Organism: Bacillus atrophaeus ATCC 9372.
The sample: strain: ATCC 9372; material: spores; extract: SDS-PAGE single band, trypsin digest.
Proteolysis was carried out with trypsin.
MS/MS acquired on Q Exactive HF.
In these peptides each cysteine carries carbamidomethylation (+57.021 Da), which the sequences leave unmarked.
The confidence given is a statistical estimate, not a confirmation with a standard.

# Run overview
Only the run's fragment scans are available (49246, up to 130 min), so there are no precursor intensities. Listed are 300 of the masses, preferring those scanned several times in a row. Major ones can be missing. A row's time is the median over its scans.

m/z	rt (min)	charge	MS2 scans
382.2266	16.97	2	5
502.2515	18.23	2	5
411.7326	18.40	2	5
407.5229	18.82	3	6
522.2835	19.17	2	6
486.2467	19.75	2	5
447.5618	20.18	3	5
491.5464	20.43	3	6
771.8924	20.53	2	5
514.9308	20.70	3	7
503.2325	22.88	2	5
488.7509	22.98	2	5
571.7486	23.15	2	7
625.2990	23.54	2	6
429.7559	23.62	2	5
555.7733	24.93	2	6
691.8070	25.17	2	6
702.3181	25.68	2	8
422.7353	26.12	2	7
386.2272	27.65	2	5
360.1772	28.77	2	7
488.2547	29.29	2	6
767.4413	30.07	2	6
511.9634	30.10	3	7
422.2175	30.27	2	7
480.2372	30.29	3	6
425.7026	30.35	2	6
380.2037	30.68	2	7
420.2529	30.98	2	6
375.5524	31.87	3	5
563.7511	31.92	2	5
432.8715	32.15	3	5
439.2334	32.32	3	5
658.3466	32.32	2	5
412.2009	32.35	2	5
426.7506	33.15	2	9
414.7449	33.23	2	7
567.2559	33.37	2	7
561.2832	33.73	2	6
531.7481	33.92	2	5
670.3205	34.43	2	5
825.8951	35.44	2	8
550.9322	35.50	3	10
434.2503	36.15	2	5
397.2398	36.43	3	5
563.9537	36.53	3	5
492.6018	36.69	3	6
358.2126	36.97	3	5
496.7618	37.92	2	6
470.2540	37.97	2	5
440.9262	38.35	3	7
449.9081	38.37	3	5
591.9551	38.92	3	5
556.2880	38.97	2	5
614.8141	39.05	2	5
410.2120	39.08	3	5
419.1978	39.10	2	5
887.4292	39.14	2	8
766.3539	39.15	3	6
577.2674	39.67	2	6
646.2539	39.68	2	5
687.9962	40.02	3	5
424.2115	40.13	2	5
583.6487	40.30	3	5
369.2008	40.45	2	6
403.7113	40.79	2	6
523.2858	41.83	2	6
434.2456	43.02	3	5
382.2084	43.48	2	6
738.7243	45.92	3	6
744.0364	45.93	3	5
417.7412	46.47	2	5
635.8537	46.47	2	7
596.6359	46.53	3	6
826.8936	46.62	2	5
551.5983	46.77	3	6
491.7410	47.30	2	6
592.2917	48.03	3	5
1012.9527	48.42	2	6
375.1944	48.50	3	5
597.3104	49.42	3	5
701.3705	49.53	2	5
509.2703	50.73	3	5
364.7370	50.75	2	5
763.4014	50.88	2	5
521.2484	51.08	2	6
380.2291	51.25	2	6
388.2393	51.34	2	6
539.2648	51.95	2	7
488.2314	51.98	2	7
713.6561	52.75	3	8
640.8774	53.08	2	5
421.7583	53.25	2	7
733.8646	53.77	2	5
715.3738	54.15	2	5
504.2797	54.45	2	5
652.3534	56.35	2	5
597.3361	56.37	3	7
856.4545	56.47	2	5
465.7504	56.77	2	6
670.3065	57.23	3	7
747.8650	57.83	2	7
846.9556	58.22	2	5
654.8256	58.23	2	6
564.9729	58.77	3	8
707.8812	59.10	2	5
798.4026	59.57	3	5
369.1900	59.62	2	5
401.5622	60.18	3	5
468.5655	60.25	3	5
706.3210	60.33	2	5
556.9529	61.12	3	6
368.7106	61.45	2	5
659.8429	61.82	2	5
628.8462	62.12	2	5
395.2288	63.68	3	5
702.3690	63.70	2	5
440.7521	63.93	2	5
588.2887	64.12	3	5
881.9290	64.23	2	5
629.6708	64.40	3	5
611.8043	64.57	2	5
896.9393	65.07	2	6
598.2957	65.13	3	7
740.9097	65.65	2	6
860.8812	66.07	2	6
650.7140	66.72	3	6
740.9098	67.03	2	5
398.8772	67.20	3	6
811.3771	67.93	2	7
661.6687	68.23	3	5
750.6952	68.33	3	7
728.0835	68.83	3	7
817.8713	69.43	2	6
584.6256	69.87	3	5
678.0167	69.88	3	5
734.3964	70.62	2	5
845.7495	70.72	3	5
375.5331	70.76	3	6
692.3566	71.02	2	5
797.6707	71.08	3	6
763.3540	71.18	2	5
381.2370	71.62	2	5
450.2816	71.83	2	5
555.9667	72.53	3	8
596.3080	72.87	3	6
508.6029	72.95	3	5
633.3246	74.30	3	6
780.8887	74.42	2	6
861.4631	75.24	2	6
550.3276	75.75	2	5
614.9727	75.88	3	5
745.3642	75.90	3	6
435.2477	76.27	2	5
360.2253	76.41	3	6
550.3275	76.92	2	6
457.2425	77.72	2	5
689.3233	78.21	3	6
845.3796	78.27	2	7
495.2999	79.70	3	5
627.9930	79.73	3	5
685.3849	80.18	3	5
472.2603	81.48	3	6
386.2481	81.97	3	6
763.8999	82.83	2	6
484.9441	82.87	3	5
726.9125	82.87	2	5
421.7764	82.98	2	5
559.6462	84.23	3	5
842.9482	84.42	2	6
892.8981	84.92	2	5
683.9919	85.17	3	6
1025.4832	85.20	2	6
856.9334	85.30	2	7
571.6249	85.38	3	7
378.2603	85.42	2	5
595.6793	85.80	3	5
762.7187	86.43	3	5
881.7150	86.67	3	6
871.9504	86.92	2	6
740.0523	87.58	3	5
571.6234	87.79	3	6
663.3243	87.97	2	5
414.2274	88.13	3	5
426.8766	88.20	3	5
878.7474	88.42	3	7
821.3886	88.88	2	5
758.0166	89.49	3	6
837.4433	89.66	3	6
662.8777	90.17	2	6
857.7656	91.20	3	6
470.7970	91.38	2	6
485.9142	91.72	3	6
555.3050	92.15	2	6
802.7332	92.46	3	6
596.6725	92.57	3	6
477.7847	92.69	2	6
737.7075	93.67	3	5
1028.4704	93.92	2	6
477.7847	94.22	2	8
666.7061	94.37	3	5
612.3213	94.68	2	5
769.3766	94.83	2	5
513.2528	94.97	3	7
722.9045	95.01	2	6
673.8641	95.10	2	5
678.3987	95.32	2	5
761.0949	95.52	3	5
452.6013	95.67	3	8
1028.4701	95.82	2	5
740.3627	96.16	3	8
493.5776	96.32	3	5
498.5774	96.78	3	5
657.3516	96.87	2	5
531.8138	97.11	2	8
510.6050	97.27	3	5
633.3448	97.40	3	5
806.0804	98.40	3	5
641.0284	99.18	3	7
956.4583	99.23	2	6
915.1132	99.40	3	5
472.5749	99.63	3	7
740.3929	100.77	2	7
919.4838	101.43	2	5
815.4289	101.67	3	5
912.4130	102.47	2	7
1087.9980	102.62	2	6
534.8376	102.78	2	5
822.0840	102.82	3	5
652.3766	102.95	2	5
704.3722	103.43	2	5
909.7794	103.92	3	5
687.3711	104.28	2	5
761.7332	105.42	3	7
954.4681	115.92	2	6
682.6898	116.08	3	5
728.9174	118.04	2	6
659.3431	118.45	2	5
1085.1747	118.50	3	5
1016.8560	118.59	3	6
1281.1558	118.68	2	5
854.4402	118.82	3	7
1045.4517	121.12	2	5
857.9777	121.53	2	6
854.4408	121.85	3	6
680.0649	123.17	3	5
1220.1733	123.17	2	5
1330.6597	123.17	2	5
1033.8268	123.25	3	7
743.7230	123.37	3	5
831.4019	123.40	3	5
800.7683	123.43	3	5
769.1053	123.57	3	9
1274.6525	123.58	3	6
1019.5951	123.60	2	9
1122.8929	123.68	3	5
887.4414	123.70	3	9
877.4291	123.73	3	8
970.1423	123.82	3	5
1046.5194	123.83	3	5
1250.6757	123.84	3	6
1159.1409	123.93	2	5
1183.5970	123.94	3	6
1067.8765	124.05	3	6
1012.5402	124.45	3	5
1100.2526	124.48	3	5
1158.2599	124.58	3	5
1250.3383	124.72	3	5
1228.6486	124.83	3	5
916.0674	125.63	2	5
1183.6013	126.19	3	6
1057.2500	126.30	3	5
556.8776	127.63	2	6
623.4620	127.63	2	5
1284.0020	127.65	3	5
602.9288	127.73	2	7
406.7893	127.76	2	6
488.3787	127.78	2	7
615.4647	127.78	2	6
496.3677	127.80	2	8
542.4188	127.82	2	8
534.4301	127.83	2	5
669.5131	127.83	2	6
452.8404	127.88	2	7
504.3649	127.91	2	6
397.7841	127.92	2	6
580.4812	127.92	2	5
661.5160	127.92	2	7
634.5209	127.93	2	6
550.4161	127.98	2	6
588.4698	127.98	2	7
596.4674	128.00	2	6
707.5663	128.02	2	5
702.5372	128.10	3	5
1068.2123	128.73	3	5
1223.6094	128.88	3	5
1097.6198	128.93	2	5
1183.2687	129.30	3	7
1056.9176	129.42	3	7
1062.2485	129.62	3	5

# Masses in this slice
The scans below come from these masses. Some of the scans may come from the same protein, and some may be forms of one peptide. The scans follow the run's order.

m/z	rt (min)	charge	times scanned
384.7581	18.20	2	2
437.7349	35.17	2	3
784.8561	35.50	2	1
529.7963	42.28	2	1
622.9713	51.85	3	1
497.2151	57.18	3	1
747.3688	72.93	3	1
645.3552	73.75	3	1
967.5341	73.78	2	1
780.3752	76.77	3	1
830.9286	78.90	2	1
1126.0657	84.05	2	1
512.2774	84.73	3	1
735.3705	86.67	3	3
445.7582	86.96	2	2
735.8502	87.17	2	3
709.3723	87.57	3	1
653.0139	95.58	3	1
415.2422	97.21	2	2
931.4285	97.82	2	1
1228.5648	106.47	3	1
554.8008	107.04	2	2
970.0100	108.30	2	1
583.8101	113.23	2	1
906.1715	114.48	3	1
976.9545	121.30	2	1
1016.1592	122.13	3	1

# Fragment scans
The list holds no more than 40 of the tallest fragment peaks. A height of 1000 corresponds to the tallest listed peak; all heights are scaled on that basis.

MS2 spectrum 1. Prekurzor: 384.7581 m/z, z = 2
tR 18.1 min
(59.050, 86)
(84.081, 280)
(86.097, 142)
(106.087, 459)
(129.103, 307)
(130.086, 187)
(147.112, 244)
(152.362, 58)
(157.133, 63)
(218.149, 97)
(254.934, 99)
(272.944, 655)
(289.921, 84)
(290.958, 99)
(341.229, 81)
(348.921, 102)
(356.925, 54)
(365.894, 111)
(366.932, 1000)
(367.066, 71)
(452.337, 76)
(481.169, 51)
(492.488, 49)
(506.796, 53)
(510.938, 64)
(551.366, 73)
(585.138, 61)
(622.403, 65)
Explained peaks: y1-H2O 129.103; imm(K-NH3) 84.081; y1 147.112; y1-NH3 130.086; imm(L/I) 86.097; y2 218.149; b3 341.229; b5 551.366; b6 622.403; a2 157.133
ID: ALRPIAK - 0.90
From: Glucose-6-phosphate 1-dehydrogenase (zwf, A0ABN3ZDJ3)

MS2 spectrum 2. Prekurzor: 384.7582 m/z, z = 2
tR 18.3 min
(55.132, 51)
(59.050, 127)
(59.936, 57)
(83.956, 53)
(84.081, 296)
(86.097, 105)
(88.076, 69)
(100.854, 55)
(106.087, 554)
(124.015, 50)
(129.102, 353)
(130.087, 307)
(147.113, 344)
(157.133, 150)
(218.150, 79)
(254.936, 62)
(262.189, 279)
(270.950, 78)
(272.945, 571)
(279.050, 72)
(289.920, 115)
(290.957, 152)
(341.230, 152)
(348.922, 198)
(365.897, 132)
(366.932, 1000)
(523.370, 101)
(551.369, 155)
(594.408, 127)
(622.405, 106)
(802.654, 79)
Same precursor as scan 1 and at about the same time. Recurring here: scan 1's b3, b5, b6, y1 and y2.
Explained peaks: y1-H2O 129.102; y1 147.113; y1-NH3 130.087; imm(K-NH3) 84.081; b5 551.369; b3 341.230; a2 157.133; a6 594.408; b6 622.405; imm(L/I) 86.097; a5 523.370; y2 218.150
ID: ALRPIAK - 0.85
From: Glucose-6-phosphate 1-dehydrogenase (zwf, A0ABN3ZDJ3)

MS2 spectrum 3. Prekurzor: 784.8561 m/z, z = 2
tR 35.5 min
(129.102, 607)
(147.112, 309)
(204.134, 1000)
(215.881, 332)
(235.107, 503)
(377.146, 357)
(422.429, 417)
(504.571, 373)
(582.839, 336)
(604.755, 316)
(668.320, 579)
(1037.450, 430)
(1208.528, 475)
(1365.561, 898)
Explained peaks: y2 204.134; b12 1365.561; y1-H2O 129.102; b2 235.107; b8 1037.450; y1 147.112
ID: SFMQEREEAGAEGK - 0.90
From: Sulfite reductase (Flavoprotein alpha-subunit) (BATR1942_14675, A0ABM5M1E1)

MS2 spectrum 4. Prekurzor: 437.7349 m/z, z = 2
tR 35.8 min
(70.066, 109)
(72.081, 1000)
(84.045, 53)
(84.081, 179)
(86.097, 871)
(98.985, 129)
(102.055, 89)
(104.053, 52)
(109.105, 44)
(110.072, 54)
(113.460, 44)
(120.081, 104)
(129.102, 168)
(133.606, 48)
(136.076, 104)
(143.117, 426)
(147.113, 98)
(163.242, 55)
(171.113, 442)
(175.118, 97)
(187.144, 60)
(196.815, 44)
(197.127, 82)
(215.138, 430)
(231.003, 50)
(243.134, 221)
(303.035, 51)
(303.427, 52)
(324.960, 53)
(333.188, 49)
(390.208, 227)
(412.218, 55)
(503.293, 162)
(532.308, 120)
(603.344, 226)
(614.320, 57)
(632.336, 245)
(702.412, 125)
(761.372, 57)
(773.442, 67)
Explained peaks: imm(L/I) 86.097; a2 215.138; y6 632.336; y4 390.208; b2 243.134; y5 503.293; y1 175.118; imm(E) 102.055; y6-H2O 614.320; y7 761.372; imm(E-H2O) 84.045; y3 333.188
ID: LEELGGTR - 0.99
From: Sulfite reductase (Flavoprotein alpha-subunit) (BATR1942_14675, A0ABM5M1E1)

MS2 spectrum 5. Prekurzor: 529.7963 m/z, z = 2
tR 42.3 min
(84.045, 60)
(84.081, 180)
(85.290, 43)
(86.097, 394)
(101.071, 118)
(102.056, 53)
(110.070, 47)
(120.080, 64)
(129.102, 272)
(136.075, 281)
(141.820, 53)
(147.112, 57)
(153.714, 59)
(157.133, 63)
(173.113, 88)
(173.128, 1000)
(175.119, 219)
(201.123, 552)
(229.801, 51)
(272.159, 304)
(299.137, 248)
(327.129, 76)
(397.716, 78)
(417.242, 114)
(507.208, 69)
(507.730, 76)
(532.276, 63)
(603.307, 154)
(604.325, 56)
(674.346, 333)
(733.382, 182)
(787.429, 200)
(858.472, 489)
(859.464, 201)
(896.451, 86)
Explained peaks: a2 173.128; b2 201.123; y9 858.472; imm(L/I) 86.097; y7 674.346; b3 272.159; y1-H2O 129.102; y8 787.429; imm(K-NH3) 84.081; y6 603.307; y4 417.242; y5 532.276; y1 147.112
ID: TVALAADNGVK - 0.99
From: 5-oxoprolinase subunit A (pxpA, A0ABM5M4J7)

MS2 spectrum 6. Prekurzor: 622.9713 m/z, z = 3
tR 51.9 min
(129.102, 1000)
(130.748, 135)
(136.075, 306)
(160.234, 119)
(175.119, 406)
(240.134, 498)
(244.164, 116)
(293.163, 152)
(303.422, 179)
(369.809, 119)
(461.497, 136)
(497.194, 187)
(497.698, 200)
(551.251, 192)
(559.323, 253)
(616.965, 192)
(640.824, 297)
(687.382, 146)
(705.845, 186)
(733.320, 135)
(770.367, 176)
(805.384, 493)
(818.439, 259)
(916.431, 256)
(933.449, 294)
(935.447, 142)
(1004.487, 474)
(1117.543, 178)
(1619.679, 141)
Explained peaks: b2-H2O 240.134; y13²⁺ 805.384; y8 1004.487; y1 175.119; imm(Y) 136.075; y10²⁺ 640.824; y7 933.449; y6 818.439; b8-H2O 916.431; y4 559.323; p-H2O³⁺ 616.965; y5 687.382
ID: EKAEEYLADMQQQKR - 0.99
From: Sulfite reductase (Flavoprotein alpha-subunit) (BATR1942_14675, A0ABM5M1E1)

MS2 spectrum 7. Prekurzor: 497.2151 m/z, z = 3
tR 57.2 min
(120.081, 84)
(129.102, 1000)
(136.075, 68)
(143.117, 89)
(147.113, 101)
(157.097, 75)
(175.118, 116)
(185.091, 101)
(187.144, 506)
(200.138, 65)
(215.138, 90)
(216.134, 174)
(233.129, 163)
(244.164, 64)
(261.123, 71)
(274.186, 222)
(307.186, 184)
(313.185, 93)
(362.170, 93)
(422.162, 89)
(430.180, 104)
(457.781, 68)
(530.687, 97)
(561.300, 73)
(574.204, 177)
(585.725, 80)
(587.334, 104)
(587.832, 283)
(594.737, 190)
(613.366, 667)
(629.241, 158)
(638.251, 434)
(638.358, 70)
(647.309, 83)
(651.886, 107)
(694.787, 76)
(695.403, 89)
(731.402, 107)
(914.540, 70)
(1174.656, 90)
Explained peaks: y1-H2O 129.102; a2 187.144; y12²⁺ 638.251; y11²⁺ 594.737; y12-H2O²⁺ 629.241; y1 147.113; b2 215.138; y7 647.309; y11-H2O²⁺ 585.725; y13²⁺ 694.787; imm(Y) 136.075; y2 244.164
ID: TLSPNYEAGSMGPK + a calcium ion in place of two protons (+37.947 Da) (site open) - 0.40
From: Glucose-6-phosphate 1-dehydrogenase (zwf, A0ABN3ZDJ3), if the peptide is right

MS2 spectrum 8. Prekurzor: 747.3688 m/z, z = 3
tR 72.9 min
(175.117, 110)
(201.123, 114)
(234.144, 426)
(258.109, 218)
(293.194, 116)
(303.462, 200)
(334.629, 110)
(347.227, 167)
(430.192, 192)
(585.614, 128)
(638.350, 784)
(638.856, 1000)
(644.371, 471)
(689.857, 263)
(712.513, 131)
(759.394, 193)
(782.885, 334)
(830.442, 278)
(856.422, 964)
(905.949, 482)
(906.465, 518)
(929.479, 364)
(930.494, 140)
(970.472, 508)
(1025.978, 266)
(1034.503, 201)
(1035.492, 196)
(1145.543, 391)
Explained peaks: y15²⁺ 856.422; y17²⁺ 970.472; y16²⁺ 905.949; y6 644.371; y14²⁺ 782.885; y8 830.442; y18-NH3²⁺ 1025.978; y12²⁺ 689.857; internal QE 258.109; y18²⁺ 1034.503; y7 759.394; b4 430.192; y1 175.117
ID: TAQEVFADRTYQADGTLTPR - 0.99
From: 5-oxoprolinase subunit A (pxpA, A0ABM5M4J7)

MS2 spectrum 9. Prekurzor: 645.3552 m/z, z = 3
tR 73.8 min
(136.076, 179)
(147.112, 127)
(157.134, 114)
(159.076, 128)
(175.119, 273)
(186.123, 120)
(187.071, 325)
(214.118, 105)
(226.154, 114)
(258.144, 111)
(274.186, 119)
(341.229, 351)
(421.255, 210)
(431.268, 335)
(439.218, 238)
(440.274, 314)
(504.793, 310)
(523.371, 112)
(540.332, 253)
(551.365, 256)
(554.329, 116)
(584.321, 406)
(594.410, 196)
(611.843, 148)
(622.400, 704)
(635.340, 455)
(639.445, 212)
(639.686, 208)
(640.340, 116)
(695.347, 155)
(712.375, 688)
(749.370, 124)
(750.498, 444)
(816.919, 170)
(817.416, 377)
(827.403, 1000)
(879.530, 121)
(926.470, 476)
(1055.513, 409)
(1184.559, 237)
Against scan 2, this peptide measures about 1165.54 Da heavier. Shared peaks include scan 2's b3, b5 and b6.
Explained peaks: y6 827.403; b6 622.400; y5 712.375; y7 926.470; b7 750.498; y8 1055.513; y4 584.321; b3 341.229; b8-H2O²⁺ 431.268; b8²⁺ 440.274; b9²⁺ 504.793; y1 175.119; b5 551.365; y9 1184.559; y3 421.255; a6 594.410; imm(Y) 136.076; y5-NH3 695.347; b11²⁺ 611.843; y2 274.186; b10²⁺ 554.329; a2 157.134; a5 523.371; internal KE 258.144
ID: ALRPIAKEEVDQYFVR - 0.99
From: Glucose-6-phosphate 1-dehydrogenase (zwf, A0ABN3ZDJ3)

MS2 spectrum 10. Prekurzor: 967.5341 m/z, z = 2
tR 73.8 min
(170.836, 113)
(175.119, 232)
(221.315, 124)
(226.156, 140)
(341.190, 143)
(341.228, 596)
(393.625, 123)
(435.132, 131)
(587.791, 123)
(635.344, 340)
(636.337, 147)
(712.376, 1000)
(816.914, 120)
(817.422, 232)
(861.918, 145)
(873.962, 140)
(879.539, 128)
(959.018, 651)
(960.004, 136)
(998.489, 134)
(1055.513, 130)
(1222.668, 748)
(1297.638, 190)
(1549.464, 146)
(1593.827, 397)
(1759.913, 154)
Same neutral mass as scan 9, at another charge and at about the same time. Recurring here: that scan's b3, y1, y5 and y8.
Explained peaks: y5 712.376; b11 1222.668; p-NH3²⁺ 959.018; b3 341.228; y13 1593.827; y1 175.119; b15 1759.913; y8 1055.513; b8 879.539
ID: ALRPIAKEEVDQYFVR - 0.90
From: Glucose-6-phosphate 1-dehydrogenase (zwf, A0ABN3ZDJ3)

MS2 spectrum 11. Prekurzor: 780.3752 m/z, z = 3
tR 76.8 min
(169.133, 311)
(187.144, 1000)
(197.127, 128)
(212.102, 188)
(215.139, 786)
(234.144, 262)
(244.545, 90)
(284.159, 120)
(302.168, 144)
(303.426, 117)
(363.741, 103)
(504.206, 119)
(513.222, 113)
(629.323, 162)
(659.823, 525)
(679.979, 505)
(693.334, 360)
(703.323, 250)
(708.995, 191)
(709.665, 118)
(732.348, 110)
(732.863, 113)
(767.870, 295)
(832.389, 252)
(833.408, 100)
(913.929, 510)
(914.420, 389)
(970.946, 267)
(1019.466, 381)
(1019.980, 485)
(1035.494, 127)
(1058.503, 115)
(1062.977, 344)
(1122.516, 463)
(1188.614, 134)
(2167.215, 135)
Explained peaks: a2 187.144; b2 215.139; y17²⁺ 913.929; y19³⁺ 679.979; y19²⁺ 1019.466; y20²⁺ 1062.977; y15²⁺ 767.870; y18²⁺ 970.946; y2 234.144; y16²⁺ 832.389; y20³⁺ 708.995; internal PN 212.102; b3 302.168; y11 1188.614; b2-H2O 197.127; b3-H2O 284.159; internal PNYE 504.206; y14²⁺ 732.348
ID: TLSPNYEAGSMGPKESDDLLSK - 0.90
From: Glucose-6-phosphate 1-dehydrogenase (zwf, A0ABN3ZDJ3)

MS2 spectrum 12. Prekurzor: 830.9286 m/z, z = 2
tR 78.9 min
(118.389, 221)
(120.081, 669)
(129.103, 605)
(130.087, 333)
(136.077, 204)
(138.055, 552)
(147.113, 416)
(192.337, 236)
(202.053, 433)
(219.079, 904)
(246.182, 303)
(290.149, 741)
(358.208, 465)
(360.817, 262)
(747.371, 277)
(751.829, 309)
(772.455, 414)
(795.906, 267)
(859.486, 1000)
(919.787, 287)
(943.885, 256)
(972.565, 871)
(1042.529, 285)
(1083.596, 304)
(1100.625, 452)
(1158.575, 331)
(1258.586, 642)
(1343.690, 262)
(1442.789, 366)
Explained peaks: y9 859.486; b2 219.079; y10 972.565; a3 290.149; y1-H2O 129.103; y4 358.208; y11 1100.625; y1 147.113; y8 772.455; y14 1442.789; y1-NH3 130.087; y11-NH3 1083.596; y13 1343.690
ID: AM(ox)VNEQLSSTIIGGPK - 0.99
From: Alkanal monooxygenase (BATR1942_14975, A0ABN3ZI04)

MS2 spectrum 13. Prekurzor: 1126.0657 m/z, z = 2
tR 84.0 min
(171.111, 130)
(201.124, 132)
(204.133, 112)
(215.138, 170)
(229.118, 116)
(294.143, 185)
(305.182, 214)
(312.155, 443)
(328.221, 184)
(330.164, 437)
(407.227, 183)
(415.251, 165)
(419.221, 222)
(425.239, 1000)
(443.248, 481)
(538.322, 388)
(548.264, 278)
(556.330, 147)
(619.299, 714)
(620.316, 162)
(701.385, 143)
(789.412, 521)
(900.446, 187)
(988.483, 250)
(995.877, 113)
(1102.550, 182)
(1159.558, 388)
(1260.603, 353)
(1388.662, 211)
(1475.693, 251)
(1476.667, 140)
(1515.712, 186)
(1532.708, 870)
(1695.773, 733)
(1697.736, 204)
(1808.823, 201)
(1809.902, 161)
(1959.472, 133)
Explained peaks: b4-H2O 425.239; y16 1532.708; y17 1695.773; y6 619.299; y8 789.412; b4 443.248; b3-H2O 312.155; b3 330.164; y12 1159.558; b5-H2O 538.322; y13 1260.603; y5 548.264; y15 1475.693; y10 988.483; y4 419.221; y3 305.182; y14 1388.662; y9-NH3 900.446; y16-NH3 1515.712; internal TIL 328.221; y11 1102.550; internal TI 215.138; a4 415.251; b5 556.330; b6-H2O 701.385; a2 201.124; internal GL 171.111; b2 229.118; y2 204.133
ID: EVTILYGSQTGNAQGLAENTGK - 0.99
From: Sulfite reductase (Flavoprotein alpha-subunit) (BATR1942_14675, A0ABM5M1E1)

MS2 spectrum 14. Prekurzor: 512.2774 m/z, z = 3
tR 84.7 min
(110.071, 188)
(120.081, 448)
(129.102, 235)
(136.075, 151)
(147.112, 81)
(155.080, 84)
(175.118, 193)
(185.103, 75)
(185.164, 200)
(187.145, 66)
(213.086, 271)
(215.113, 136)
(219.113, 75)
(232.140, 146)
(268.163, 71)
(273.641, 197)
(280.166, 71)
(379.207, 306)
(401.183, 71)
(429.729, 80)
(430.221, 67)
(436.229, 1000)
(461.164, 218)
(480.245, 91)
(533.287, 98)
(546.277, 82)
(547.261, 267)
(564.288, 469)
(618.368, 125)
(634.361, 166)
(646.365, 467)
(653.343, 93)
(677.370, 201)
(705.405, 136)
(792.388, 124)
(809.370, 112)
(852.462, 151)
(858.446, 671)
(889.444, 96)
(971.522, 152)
Explained peaks: y4 436.229; b9 858.446; y5 564.288; b7 646.365; imm(F) 120.081; b4 379.207; internal PD 213.086; y5-NH3 547.261; y6 677.370; y1 175.118; imm(H) 110.071; b10 971.522; y2 232.140; y2-NH3 215.113; a7 618.368; y7 792.388; b6 533.287; y8 889.444; internal PGLPD 480.245; internal PG 155.080; b9²⁺ 429.729; internal PGL 268.163
ID: IGAHPGLPDLQGFGR - 0.99
From: 5-oxoprolinase subunit A (pxpA, A0ABM5M4J7)

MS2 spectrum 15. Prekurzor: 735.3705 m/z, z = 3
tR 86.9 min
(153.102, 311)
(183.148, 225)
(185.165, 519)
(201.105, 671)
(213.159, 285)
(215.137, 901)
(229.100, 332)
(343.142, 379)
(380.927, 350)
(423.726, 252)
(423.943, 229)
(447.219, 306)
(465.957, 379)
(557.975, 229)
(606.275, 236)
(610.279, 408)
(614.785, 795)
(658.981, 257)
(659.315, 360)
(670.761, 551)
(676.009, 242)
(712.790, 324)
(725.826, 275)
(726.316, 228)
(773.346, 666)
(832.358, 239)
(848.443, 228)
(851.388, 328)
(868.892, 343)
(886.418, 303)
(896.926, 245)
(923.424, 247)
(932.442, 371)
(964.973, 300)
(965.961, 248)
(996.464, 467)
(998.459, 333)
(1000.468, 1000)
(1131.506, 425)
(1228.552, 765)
Explained peaks: y6 773.346; a2 185.165; y5 610.279; y4 447.219; y7 886.418; b2 213.159
ID: IVVEFKEIPM(ox)N(deam)LYYGNEK selected as M+1 - 0.45; alternatively IVVEFKEIPM(ox)NLYYGNEK selected as M+2 - 0.35
From: Glucose-6-phosphate 1-dehydrogenase (zwf, A0ABN3ZDJ3), if the peptide is right

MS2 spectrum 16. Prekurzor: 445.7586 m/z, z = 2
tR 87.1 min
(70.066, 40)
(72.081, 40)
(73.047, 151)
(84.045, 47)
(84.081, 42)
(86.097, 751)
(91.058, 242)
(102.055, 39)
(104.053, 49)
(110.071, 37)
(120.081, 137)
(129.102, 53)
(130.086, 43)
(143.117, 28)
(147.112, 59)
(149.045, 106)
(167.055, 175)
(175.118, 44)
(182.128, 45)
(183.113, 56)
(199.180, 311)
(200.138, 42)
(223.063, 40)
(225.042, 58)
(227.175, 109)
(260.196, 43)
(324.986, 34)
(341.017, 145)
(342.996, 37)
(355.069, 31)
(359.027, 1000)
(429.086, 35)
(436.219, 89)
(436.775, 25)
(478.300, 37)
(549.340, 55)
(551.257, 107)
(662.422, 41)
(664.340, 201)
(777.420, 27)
Explained peaks: imm(L/I) 86.097; a2 199.180; y5 664.340; imm(F) 120.081; b2 227.175; y4 551.257; y1 175.118; y6 777.420
ID: LLIDNFR - 0.95
From: Glucose-6-phosphate 1-dehydrogenase (zwf, A0ABN3ZDJ3)

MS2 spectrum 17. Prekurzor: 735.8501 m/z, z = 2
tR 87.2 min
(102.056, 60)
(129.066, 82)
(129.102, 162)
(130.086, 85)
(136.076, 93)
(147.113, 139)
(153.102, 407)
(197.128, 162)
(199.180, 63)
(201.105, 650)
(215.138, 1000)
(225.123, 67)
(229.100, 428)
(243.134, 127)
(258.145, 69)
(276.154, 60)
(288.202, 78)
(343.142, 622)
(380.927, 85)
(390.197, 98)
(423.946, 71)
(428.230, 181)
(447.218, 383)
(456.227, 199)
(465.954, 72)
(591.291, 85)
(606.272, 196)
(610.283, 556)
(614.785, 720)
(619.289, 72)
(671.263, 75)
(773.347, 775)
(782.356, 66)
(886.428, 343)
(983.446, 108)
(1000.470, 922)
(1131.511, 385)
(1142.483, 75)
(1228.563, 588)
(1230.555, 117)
Explained peaks: a2 215.138; y8 1000.470; y6 773.347; y10²⁺ 614.785; internal PM-CO 201.105; internal PMN 343.142; y10 1228.563; y5 610.283; internal PM 229.100; y9 1131.511; y4 447.218; y7 886.428; internal IPMN 456.227; y10-NH3²⁺ 606.272; y1-H2O 129.102; y1 147.113; b2 243.134; y8-NH3 983.446; y3 390.197; imm(Y) 136.076; y1-NH3 130.086; internal PMNLY 619.289; y2-H2O 258.145; b2-H2O 225.123; internal PMNLYY 782.356; y2 276.154; a1 102.056
ID: EIPMNLYYGNEK - 0.99
From: Glucose-6-phosphate 1-dehydrogenase (zwf, A0ABN3ZDJ3)

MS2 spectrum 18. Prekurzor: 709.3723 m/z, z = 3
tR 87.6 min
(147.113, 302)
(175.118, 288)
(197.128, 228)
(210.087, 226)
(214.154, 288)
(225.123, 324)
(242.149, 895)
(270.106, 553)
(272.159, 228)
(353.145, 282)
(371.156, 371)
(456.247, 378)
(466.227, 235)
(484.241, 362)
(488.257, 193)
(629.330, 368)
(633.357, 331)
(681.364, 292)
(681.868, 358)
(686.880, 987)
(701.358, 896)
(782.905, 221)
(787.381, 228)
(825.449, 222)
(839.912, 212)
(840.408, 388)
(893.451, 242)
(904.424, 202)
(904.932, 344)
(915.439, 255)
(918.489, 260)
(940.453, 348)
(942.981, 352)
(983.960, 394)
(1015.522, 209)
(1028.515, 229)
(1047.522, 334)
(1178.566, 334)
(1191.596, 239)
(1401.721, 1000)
Explained peaks: y11 1401.721; y11²⁺ 701.358; b2 242.149; internal PGD 270.106; internal PGDT 371.156; internal PGDTL 484.241; y16²⁺ 942.981; b2-NH3 225.123; y1 147.113; a2 214.154; b9-NH3 918.489; y7 915.439; y9 1191.596; y8 1028.515; y6 787.381
ID: LQPGDTLPIYIQHNQNFK - 0.90
From: Sulfite reductase (Flavoprotein alpha-subunit) (BATR1942_14675, A0ABM5M1E1)

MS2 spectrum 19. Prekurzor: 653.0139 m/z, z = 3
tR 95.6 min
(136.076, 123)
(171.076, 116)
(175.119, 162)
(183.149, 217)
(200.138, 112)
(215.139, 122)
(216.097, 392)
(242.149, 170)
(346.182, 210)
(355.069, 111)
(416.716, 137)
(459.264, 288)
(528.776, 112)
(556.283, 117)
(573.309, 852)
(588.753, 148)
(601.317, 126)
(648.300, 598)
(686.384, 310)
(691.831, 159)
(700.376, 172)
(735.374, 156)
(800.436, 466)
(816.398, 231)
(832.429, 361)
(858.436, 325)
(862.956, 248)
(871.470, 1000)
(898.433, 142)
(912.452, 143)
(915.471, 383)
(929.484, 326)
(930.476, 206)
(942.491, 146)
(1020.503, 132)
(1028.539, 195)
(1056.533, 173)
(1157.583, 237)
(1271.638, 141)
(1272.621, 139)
Explained peaks: y15²⁺ 871.470; y5 573.309; y7 800.436; b2 216.097; b8 915.471; y8 929.484; y6 686.384; y4 459.264; y15-NH3²⁺ 862.956; b10 1157.583; b7 816.398; y3 346.182; b9 1028.539; internal PFRAEV 700.376; y1 175.119; y8-NH3 912.452; b8-NH3 898.433; b11 1271.638; y5-NH3 556.283
ID: TNPFRAEVLENINLNGR - 0.99
From: Sulfite reductase (Flavoprotein alpha-subunit) (BATR1942_14675, A0ABM5M1E1)

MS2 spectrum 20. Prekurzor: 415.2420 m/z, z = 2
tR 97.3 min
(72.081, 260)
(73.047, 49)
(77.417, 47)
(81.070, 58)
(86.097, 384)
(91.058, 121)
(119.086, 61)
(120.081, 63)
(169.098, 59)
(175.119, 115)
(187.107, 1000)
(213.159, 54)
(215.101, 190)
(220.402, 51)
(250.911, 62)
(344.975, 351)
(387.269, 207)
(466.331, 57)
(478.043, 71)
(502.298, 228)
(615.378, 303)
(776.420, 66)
Explained peaks: a2 187.107; imm(L/I) 86.097; y5 615.378; imm(V) 72.081; y4 502.298; y3 387.269; b2 215.101; y1 175.119; internal VL 213.159
ID: DVLDLVR - 0.99
From: Sulfite reductase (Flavoprotein alpha-subunit) (BATR1942_14675, A0ABM5M1E1)

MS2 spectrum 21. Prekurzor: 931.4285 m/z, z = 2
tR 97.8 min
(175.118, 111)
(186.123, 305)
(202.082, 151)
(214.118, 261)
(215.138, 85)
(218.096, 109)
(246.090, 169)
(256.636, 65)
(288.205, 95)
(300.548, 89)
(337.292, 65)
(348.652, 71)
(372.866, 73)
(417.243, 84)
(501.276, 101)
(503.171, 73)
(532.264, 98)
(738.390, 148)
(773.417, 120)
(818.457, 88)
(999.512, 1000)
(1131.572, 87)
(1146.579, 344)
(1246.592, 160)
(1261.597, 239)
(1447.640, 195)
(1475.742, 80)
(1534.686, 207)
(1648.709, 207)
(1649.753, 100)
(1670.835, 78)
Explained peaks: y8 999.512; y9 1146.579; a2 186.123; b2 214.118; y10 1261.597; y13 1534.686; internal NS 202.082; y6 773.417; y1 175.118; y4 532.264; y2 288.205; y3 417.243
ID: NVNSGEDFPEQLDELR - 0.99
From: Alkanal monooxygenase (BATR1942_14975, A0ABN3ZI04)

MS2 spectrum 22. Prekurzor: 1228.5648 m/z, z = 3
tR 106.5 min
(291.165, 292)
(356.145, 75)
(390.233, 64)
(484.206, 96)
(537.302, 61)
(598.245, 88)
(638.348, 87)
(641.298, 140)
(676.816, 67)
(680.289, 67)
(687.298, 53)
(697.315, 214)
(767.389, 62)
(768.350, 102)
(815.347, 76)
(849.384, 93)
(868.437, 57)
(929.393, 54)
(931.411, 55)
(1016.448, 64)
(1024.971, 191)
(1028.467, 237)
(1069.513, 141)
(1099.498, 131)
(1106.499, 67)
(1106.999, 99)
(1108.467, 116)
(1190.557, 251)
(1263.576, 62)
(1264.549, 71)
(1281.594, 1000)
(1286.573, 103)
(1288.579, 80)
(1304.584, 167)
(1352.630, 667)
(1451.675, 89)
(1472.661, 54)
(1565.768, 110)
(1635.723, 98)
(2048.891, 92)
Explained peaks: y12 1281.594; y13 1352.630; y3 291.165; y22²⁺ 1190.557; internal PEEQNV 697.315; y19²⁺ 1024.971; b13 1304.584; y10 1069.513; y12²⁺ 641.298; b11 1108.467; b13-H2O 1286.573; y20²⁺ 13C 1106.999; b16 1635.723; internal PEEQ 484.206; b8 849.384; internal PEEQN 598.245; y6 638.348; internal PEE 356.145; y13²⁺ 676.816; y20²⁺ 1106.499; y4 390.233; y19-NH3²⁺ 1016.448; y12-H2O 1263.576; y7 767.389; y5 537.302; y8 868.437; internal PAYPEE 687.298
ID: GQYQAGMIDGSPVPAYPEEQNVAPDSNTETFVSGK - 0.90
From: Glucose-6-phosphate 1-dehydrogenase (zwf, A0ABN3ZDJ3)

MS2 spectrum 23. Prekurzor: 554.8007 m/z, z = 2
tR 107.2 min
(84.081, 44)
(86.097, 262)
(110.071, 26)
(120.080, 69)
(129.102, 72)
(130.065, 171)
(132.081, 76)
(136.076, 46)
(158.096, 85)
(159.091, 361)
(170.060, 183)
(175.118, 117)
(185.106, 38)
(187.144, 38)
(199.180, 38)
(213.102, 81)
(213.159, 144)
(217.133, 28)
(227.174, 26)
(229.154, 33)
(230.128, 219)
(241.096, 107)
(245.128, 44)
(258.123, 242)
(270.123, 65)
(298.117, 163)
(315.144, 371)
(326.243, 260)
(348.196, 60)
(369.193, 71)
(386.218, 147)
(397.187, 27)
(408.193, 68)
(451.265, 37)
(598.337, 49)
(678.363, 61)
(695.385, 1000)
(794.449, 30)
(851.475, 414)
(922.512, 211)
Explained peaks: y5 695.385; y7 851.475; b3 315.144; imm(W) 159.091; imm(L/I) 86.097; b2 258.123; a2 230.128; y8 922.512; y1 175.118; imm(F) 120.080; internal PFY 408.193; y5-NH3 678.363; y5²⁺ 348.196; y4 598.337; imm(Y) 136.076; internal PF 245.128; y3 451.265; y6 794.449; internal PF-CO 217.133
ID: WAGVPFYIR - 0.99
From: Glucose-6-phosphate 1-dehydrogenase (zwf, A0ABN3ZDJ3)

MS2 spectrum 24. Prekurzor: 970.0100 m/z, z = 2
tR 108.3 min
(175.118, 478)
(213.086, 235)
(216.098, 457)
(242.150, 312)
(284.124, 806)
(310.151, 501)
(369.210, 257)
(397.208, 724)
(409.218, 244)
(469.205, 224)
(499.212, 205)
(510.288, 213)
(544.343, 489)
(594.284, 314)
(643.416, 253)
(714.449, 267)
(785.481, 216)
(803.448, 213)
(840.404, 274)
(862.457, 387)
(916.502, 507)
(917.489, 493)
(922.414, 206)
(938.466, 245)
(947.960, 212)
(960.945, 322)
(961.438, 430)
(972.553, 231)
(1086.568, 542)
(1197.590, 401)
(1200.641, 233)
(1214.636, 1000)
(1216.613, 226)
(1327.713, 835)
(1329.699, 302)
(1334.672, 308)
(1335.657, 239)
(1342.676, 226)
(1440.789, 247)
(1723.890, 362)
Explained peaks: y12 1214.636; y13 1327.713; internal PDA 284.124; internal PDAL 397.208; y11 1086.568; y18-H2O²⁺ 917.489; y5 544.343; b2 216.098; y12-NH3 1197.590; y17²⁺ 862.457; y17 1723.890; b6-H2O 594.284; internal IQ 242.150; y7 714.449; y6 643.416; y14 1440.789; internal PD 213.086; y8 785.481; internal PDALI 510.288; b5 499.212
ID: SQPDALIQDDAAAVGQVIK - 0.99
From: 5-oxoprolinase subunit A (pxpA, A0ABM5M4J7)

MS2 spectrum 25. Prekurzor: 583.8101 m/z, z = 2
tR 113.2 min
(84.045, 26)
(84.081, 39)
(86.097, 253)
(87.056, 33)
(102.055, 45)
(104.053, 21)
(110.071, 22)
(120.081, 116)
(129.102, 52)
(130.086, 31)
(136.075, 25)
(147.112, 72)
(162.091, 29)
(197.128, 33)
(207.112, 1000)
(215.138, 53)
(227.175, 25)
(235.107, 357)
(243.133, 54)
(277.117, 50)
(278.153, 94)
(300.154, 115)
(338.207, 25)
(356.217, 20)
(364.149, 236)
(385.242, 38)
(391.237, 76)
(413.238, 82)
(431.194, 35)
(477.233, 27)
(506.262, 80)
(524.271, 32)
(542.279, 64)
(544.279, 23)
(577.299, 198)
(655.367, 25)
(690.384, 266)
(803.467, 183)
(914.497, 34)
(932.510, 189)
Explained peaks: a2 207.112; b2 235.107; y6 690.384; imm(L/I) 86.097; b3 364.149; y5 577.299; y8 932.510; y7 803.467; imm(F) 120.081; internal IAD 300.154; y2 278.153; internal IIAD 413.238; y4 506.262; y3 391.237; y1 147.112; internal EI 243.133; internal EI-CO 215.138; y1-H2O 129.102; internal FE 277.117; imm(E) 102.055; imm(K-NH3) 84.081; internal ADIM 431.194; y8-H2O 914.497; y1-NH3 130.086; b4 477.233; imm(E-H2O) 84.045; internal EII-H2O 338.207; internal II 227.175; imm(M) 104.053; internal EII 356.217
ID: SFEIIADIMK - 0.99
From: Alkanal monooxygenase (BATR1942_14975, A0ABN3ZI04)

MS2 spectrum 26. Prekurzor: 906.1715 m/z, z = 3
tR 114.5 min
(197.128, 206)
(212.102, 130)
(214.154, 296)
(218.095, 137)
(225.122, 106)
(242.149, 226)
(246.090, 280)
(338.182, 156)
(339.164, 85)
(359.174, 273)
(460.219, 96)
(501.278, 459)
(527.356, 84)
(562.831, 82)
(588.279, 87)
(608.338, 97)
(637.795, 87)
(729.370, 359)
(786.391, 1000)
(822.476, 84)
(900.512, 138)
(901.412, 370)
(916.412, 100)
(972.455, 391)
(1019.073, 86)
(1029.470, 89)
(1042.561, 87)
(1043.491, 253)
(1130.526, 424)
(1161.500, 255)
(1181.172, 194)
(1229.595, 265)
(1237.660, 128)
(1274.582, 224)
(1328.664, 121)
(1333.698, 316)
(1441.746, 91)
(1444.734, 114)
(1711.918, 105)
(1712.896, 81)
Explained peaks: y12 1333.698; a2 214.154; b2 242.149; y21²⁺ 1181.172; b3-H2O 338.182; p-NH3³⁺ 900.512; y13-NH3 1444.734; b2-NH3 225.122; y15 1711.918; y5 608.338; y18²⁺ 1019.073; b3-NH3 339.164; y7 822.476; b10-H2O²⁺ 562.831
ID: QINPNLLVIHIQPDEGITLYLNAK - 0.90
From: Glucose-6-phosphate 1-dehydrogenase (zwf, A0ABN3ZDJ3)

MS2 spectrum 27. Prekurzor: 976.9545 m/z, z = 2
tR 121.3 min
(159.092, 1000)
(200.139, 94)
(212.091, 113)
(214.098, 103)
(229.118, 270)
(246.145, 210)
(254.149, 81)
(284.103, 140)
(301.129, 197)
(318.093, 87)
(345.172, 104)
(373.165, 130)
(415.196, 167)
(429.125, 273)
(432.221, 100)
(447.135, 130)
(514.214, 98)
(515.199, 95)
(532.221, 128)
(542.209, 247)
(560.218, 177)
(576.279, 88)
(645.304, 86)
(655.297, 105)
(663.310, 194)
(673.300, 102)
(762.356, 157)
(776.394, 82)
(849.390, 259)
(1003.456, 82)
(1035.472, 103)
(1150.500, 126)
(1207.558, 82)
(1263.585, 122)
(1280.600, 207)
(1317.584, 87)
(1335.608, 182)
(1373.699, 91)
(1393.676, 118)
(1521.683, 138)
Explained peaks: imm(W) 159.092; b4-H2O 429.125; y2-NH3 229.118; b5-H2O 542.209; y2 246.145; y10 1280.600; internal WN 301.129; b12 1335.608; b5 560.218; y3-NH3 415.196; b13 1521.683; internal WW 373.165; b4 447.135; a5 532.221; y10-NH3 1263.585; y11 1393.676; b6-H2O 655.297; internal WW-CO 345.172; b6 673.300; y3 432.221; internal SDD 318.093; b12-H2O 1317.584; a6 645.304; b11 1207.558; b9 1003.456
ID: ESDDLLSKDGFQWWNI - 0.99
From: Glucose-6-phosphate 1-dehydrogenase (zwf, A0ABN3ZDJ3)

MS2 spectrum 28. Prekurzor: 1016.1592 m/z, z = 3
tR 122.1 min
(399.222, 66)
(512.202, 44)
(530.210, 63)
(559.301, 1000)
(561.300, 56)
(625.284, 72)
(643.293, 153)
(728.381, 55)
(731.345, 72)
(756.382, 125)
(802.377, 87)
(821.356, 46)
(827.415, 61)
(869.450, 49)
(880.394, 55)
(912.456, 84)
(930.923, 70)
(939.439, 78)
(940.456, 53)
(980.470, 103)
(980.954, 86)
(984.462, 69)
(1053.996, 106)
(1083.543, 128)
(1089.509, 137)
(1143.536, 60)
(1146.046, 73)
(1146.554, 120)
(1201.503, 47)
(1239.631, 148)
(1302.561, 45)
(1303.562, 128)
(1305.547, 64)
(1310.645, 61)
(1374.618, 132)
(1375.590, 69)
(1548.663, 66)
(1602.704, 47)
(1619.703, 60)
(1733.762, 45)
Explained peaks: y5 559.301; b6 643.293; y21²⁺ 1089.509; y13 1374.618; y12 1303.562; b7 756.382; y22²⁺ 13C 1146.554; y20²⁺ 1053.996; y19²⁺ 980.470; y8 802.377; y9 939.439; y22²⁺ 1146.046; b6-H2O 625.284; y7 731.345; y18²⁺ 930.923; b4 399.222; y11 1143.536; y17²⁺ 880.394; a7 728.381; b8 869.450
ID: IGLDEDILAFVTSANIACGFHAGDPGVMR - 0.99
From: 5-oxoprolinase subunit A (pxpA, A0ABM5M4J7)

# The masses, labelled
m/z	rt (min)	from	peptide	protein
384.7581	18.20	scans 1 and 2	ALRPIAK	zwf
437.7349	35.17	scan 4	LEELGGTR	Sulfite reductase (Flavoprotein alpha-subunit) (A0ABM5M1E1)
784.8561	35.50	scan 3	SFMQEREEAGAEGK	Sulfite reductase (Flavoprotein alpha-subunit) (A0ABM5M1E1)
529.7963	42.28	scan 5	TVALAADNGVK	pxpA
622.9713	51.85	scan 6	EKAEEYLADMQQQKR	Sulfite reductase (Flavoprotein alpha-subunit) (A0ABM5M1E1)
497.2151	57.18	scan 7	TLSPNYEAGSMGPK, carrying a calcium ion in place of two protons (+37.947 Da) at an undetermined site (only a guess)	zwf, if the peptide is right
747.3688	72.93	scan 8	TAQEVFADRTYQADGTLTPR	pxpA
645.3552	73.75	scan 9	ALRPIAKEEVDQYFVR	zwf
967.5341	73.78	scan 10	ALRPIAKEEVDQYFVR	zwf
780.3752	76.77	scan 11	TLSPNYEAGSMGPKESDDLLSK	zwf
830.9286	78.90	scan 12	AM(ox)VNEQLSSTIIGGPK	Alkanal monooxygenase (A0ABN3ZI04)
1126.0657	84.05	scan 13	EVTILYGSQTGNAQGLAENTGK	Sulfite reductase (Flavoprotein alpha-subunit) (A0ABM5M1E1)
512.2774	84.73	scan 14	IGAHPGLPDLQGFGR	pxpA
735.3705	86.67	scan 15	IVVEFKEIPM(ox)N(deam)LYYGNEK selected as M+1 (only a guess)	zwf, if the peptide is right
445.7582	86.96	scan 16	LLIDNFR	zwf
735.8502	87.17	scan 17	EIPMNLYYGNEK	zwf
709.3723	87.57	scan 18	LQPGDTLPIYIQHNQNFK	Sulfite reductase (Flavoprotein alpha-subunit) (A0ABM5M1E1)
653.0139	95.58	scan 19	TNPFRAEVLENINLNGR	Sulfite reductase (Flavoprotein alpha-subunit) (A0ABM5M1E1)
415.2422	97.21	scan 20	DVLDLVR	Sulfite reductase (Flavoprotein alpha-subunit) (A0ABM5M1E1)
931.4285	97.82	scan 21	NVNSGEDFPEQLDELR	Alkanal monooxygenase (A0ABN3ZI04)
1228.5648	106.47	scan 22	GQYQAGMIDGSPVPAYPEEQNVAPDSNTETFVSGK	zwf
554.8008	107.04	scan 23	WAGVPFYIR	zwf
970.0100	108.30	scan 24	SQPDALIQDDAAAVGQVIK	pxpA
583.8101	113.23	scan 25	SFEIIADIMK	Alkanal monooxygenase (A0ABN3ZI04)
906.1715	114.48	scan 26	QINPNLLVIHIQPDEGITLYLNAK	zwf
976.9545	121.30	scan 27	ESDDLLSKDGFQWWNI	zwf
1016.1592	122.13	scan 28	IGLDEDILAFVTSANIACGFHAGDPGVMR	pxpA

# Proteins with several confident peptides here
- Scans 1, 2, 9, 10, 11, 16, 17, 22, 23, 26 and 27: 9 peptides of Glucose-6-phosphate 1-dehydrogenase (zwf, A0ABN3ZDJ3). These scans cover residues 273-339, 357-392 and 461-490 of its 490 residues. Scans 7 and 15 may belong here too.
- Scans 3, 4, 6, 13, 18, 19 and 20: 7 peptides of Sulfite reductase (Flavoprotein alpha-subunit) (BATR1942_14675, A0ABM5M1E1). These scans cover residues 67-88, 176-183, 235-251, 364-370, 435-452, 475-488 and 585-599 of its 605 residues.
- Scans 5, 8, 14, 24 and 28: 5 peptides of 5-oxoprolinase subunit A (pxpA, A0ABM5M4J7). These scans cover residues 19-47, 49-74 and 161-199 of its 255 residues.
- Scans 12, 21 and 25: 3 peptides of Alkanal monooxygenase (BATR1942_14975, A0ABN3ZI04). These scans cover residues 130-145, 277-292 and 325-334 of its 336 residues.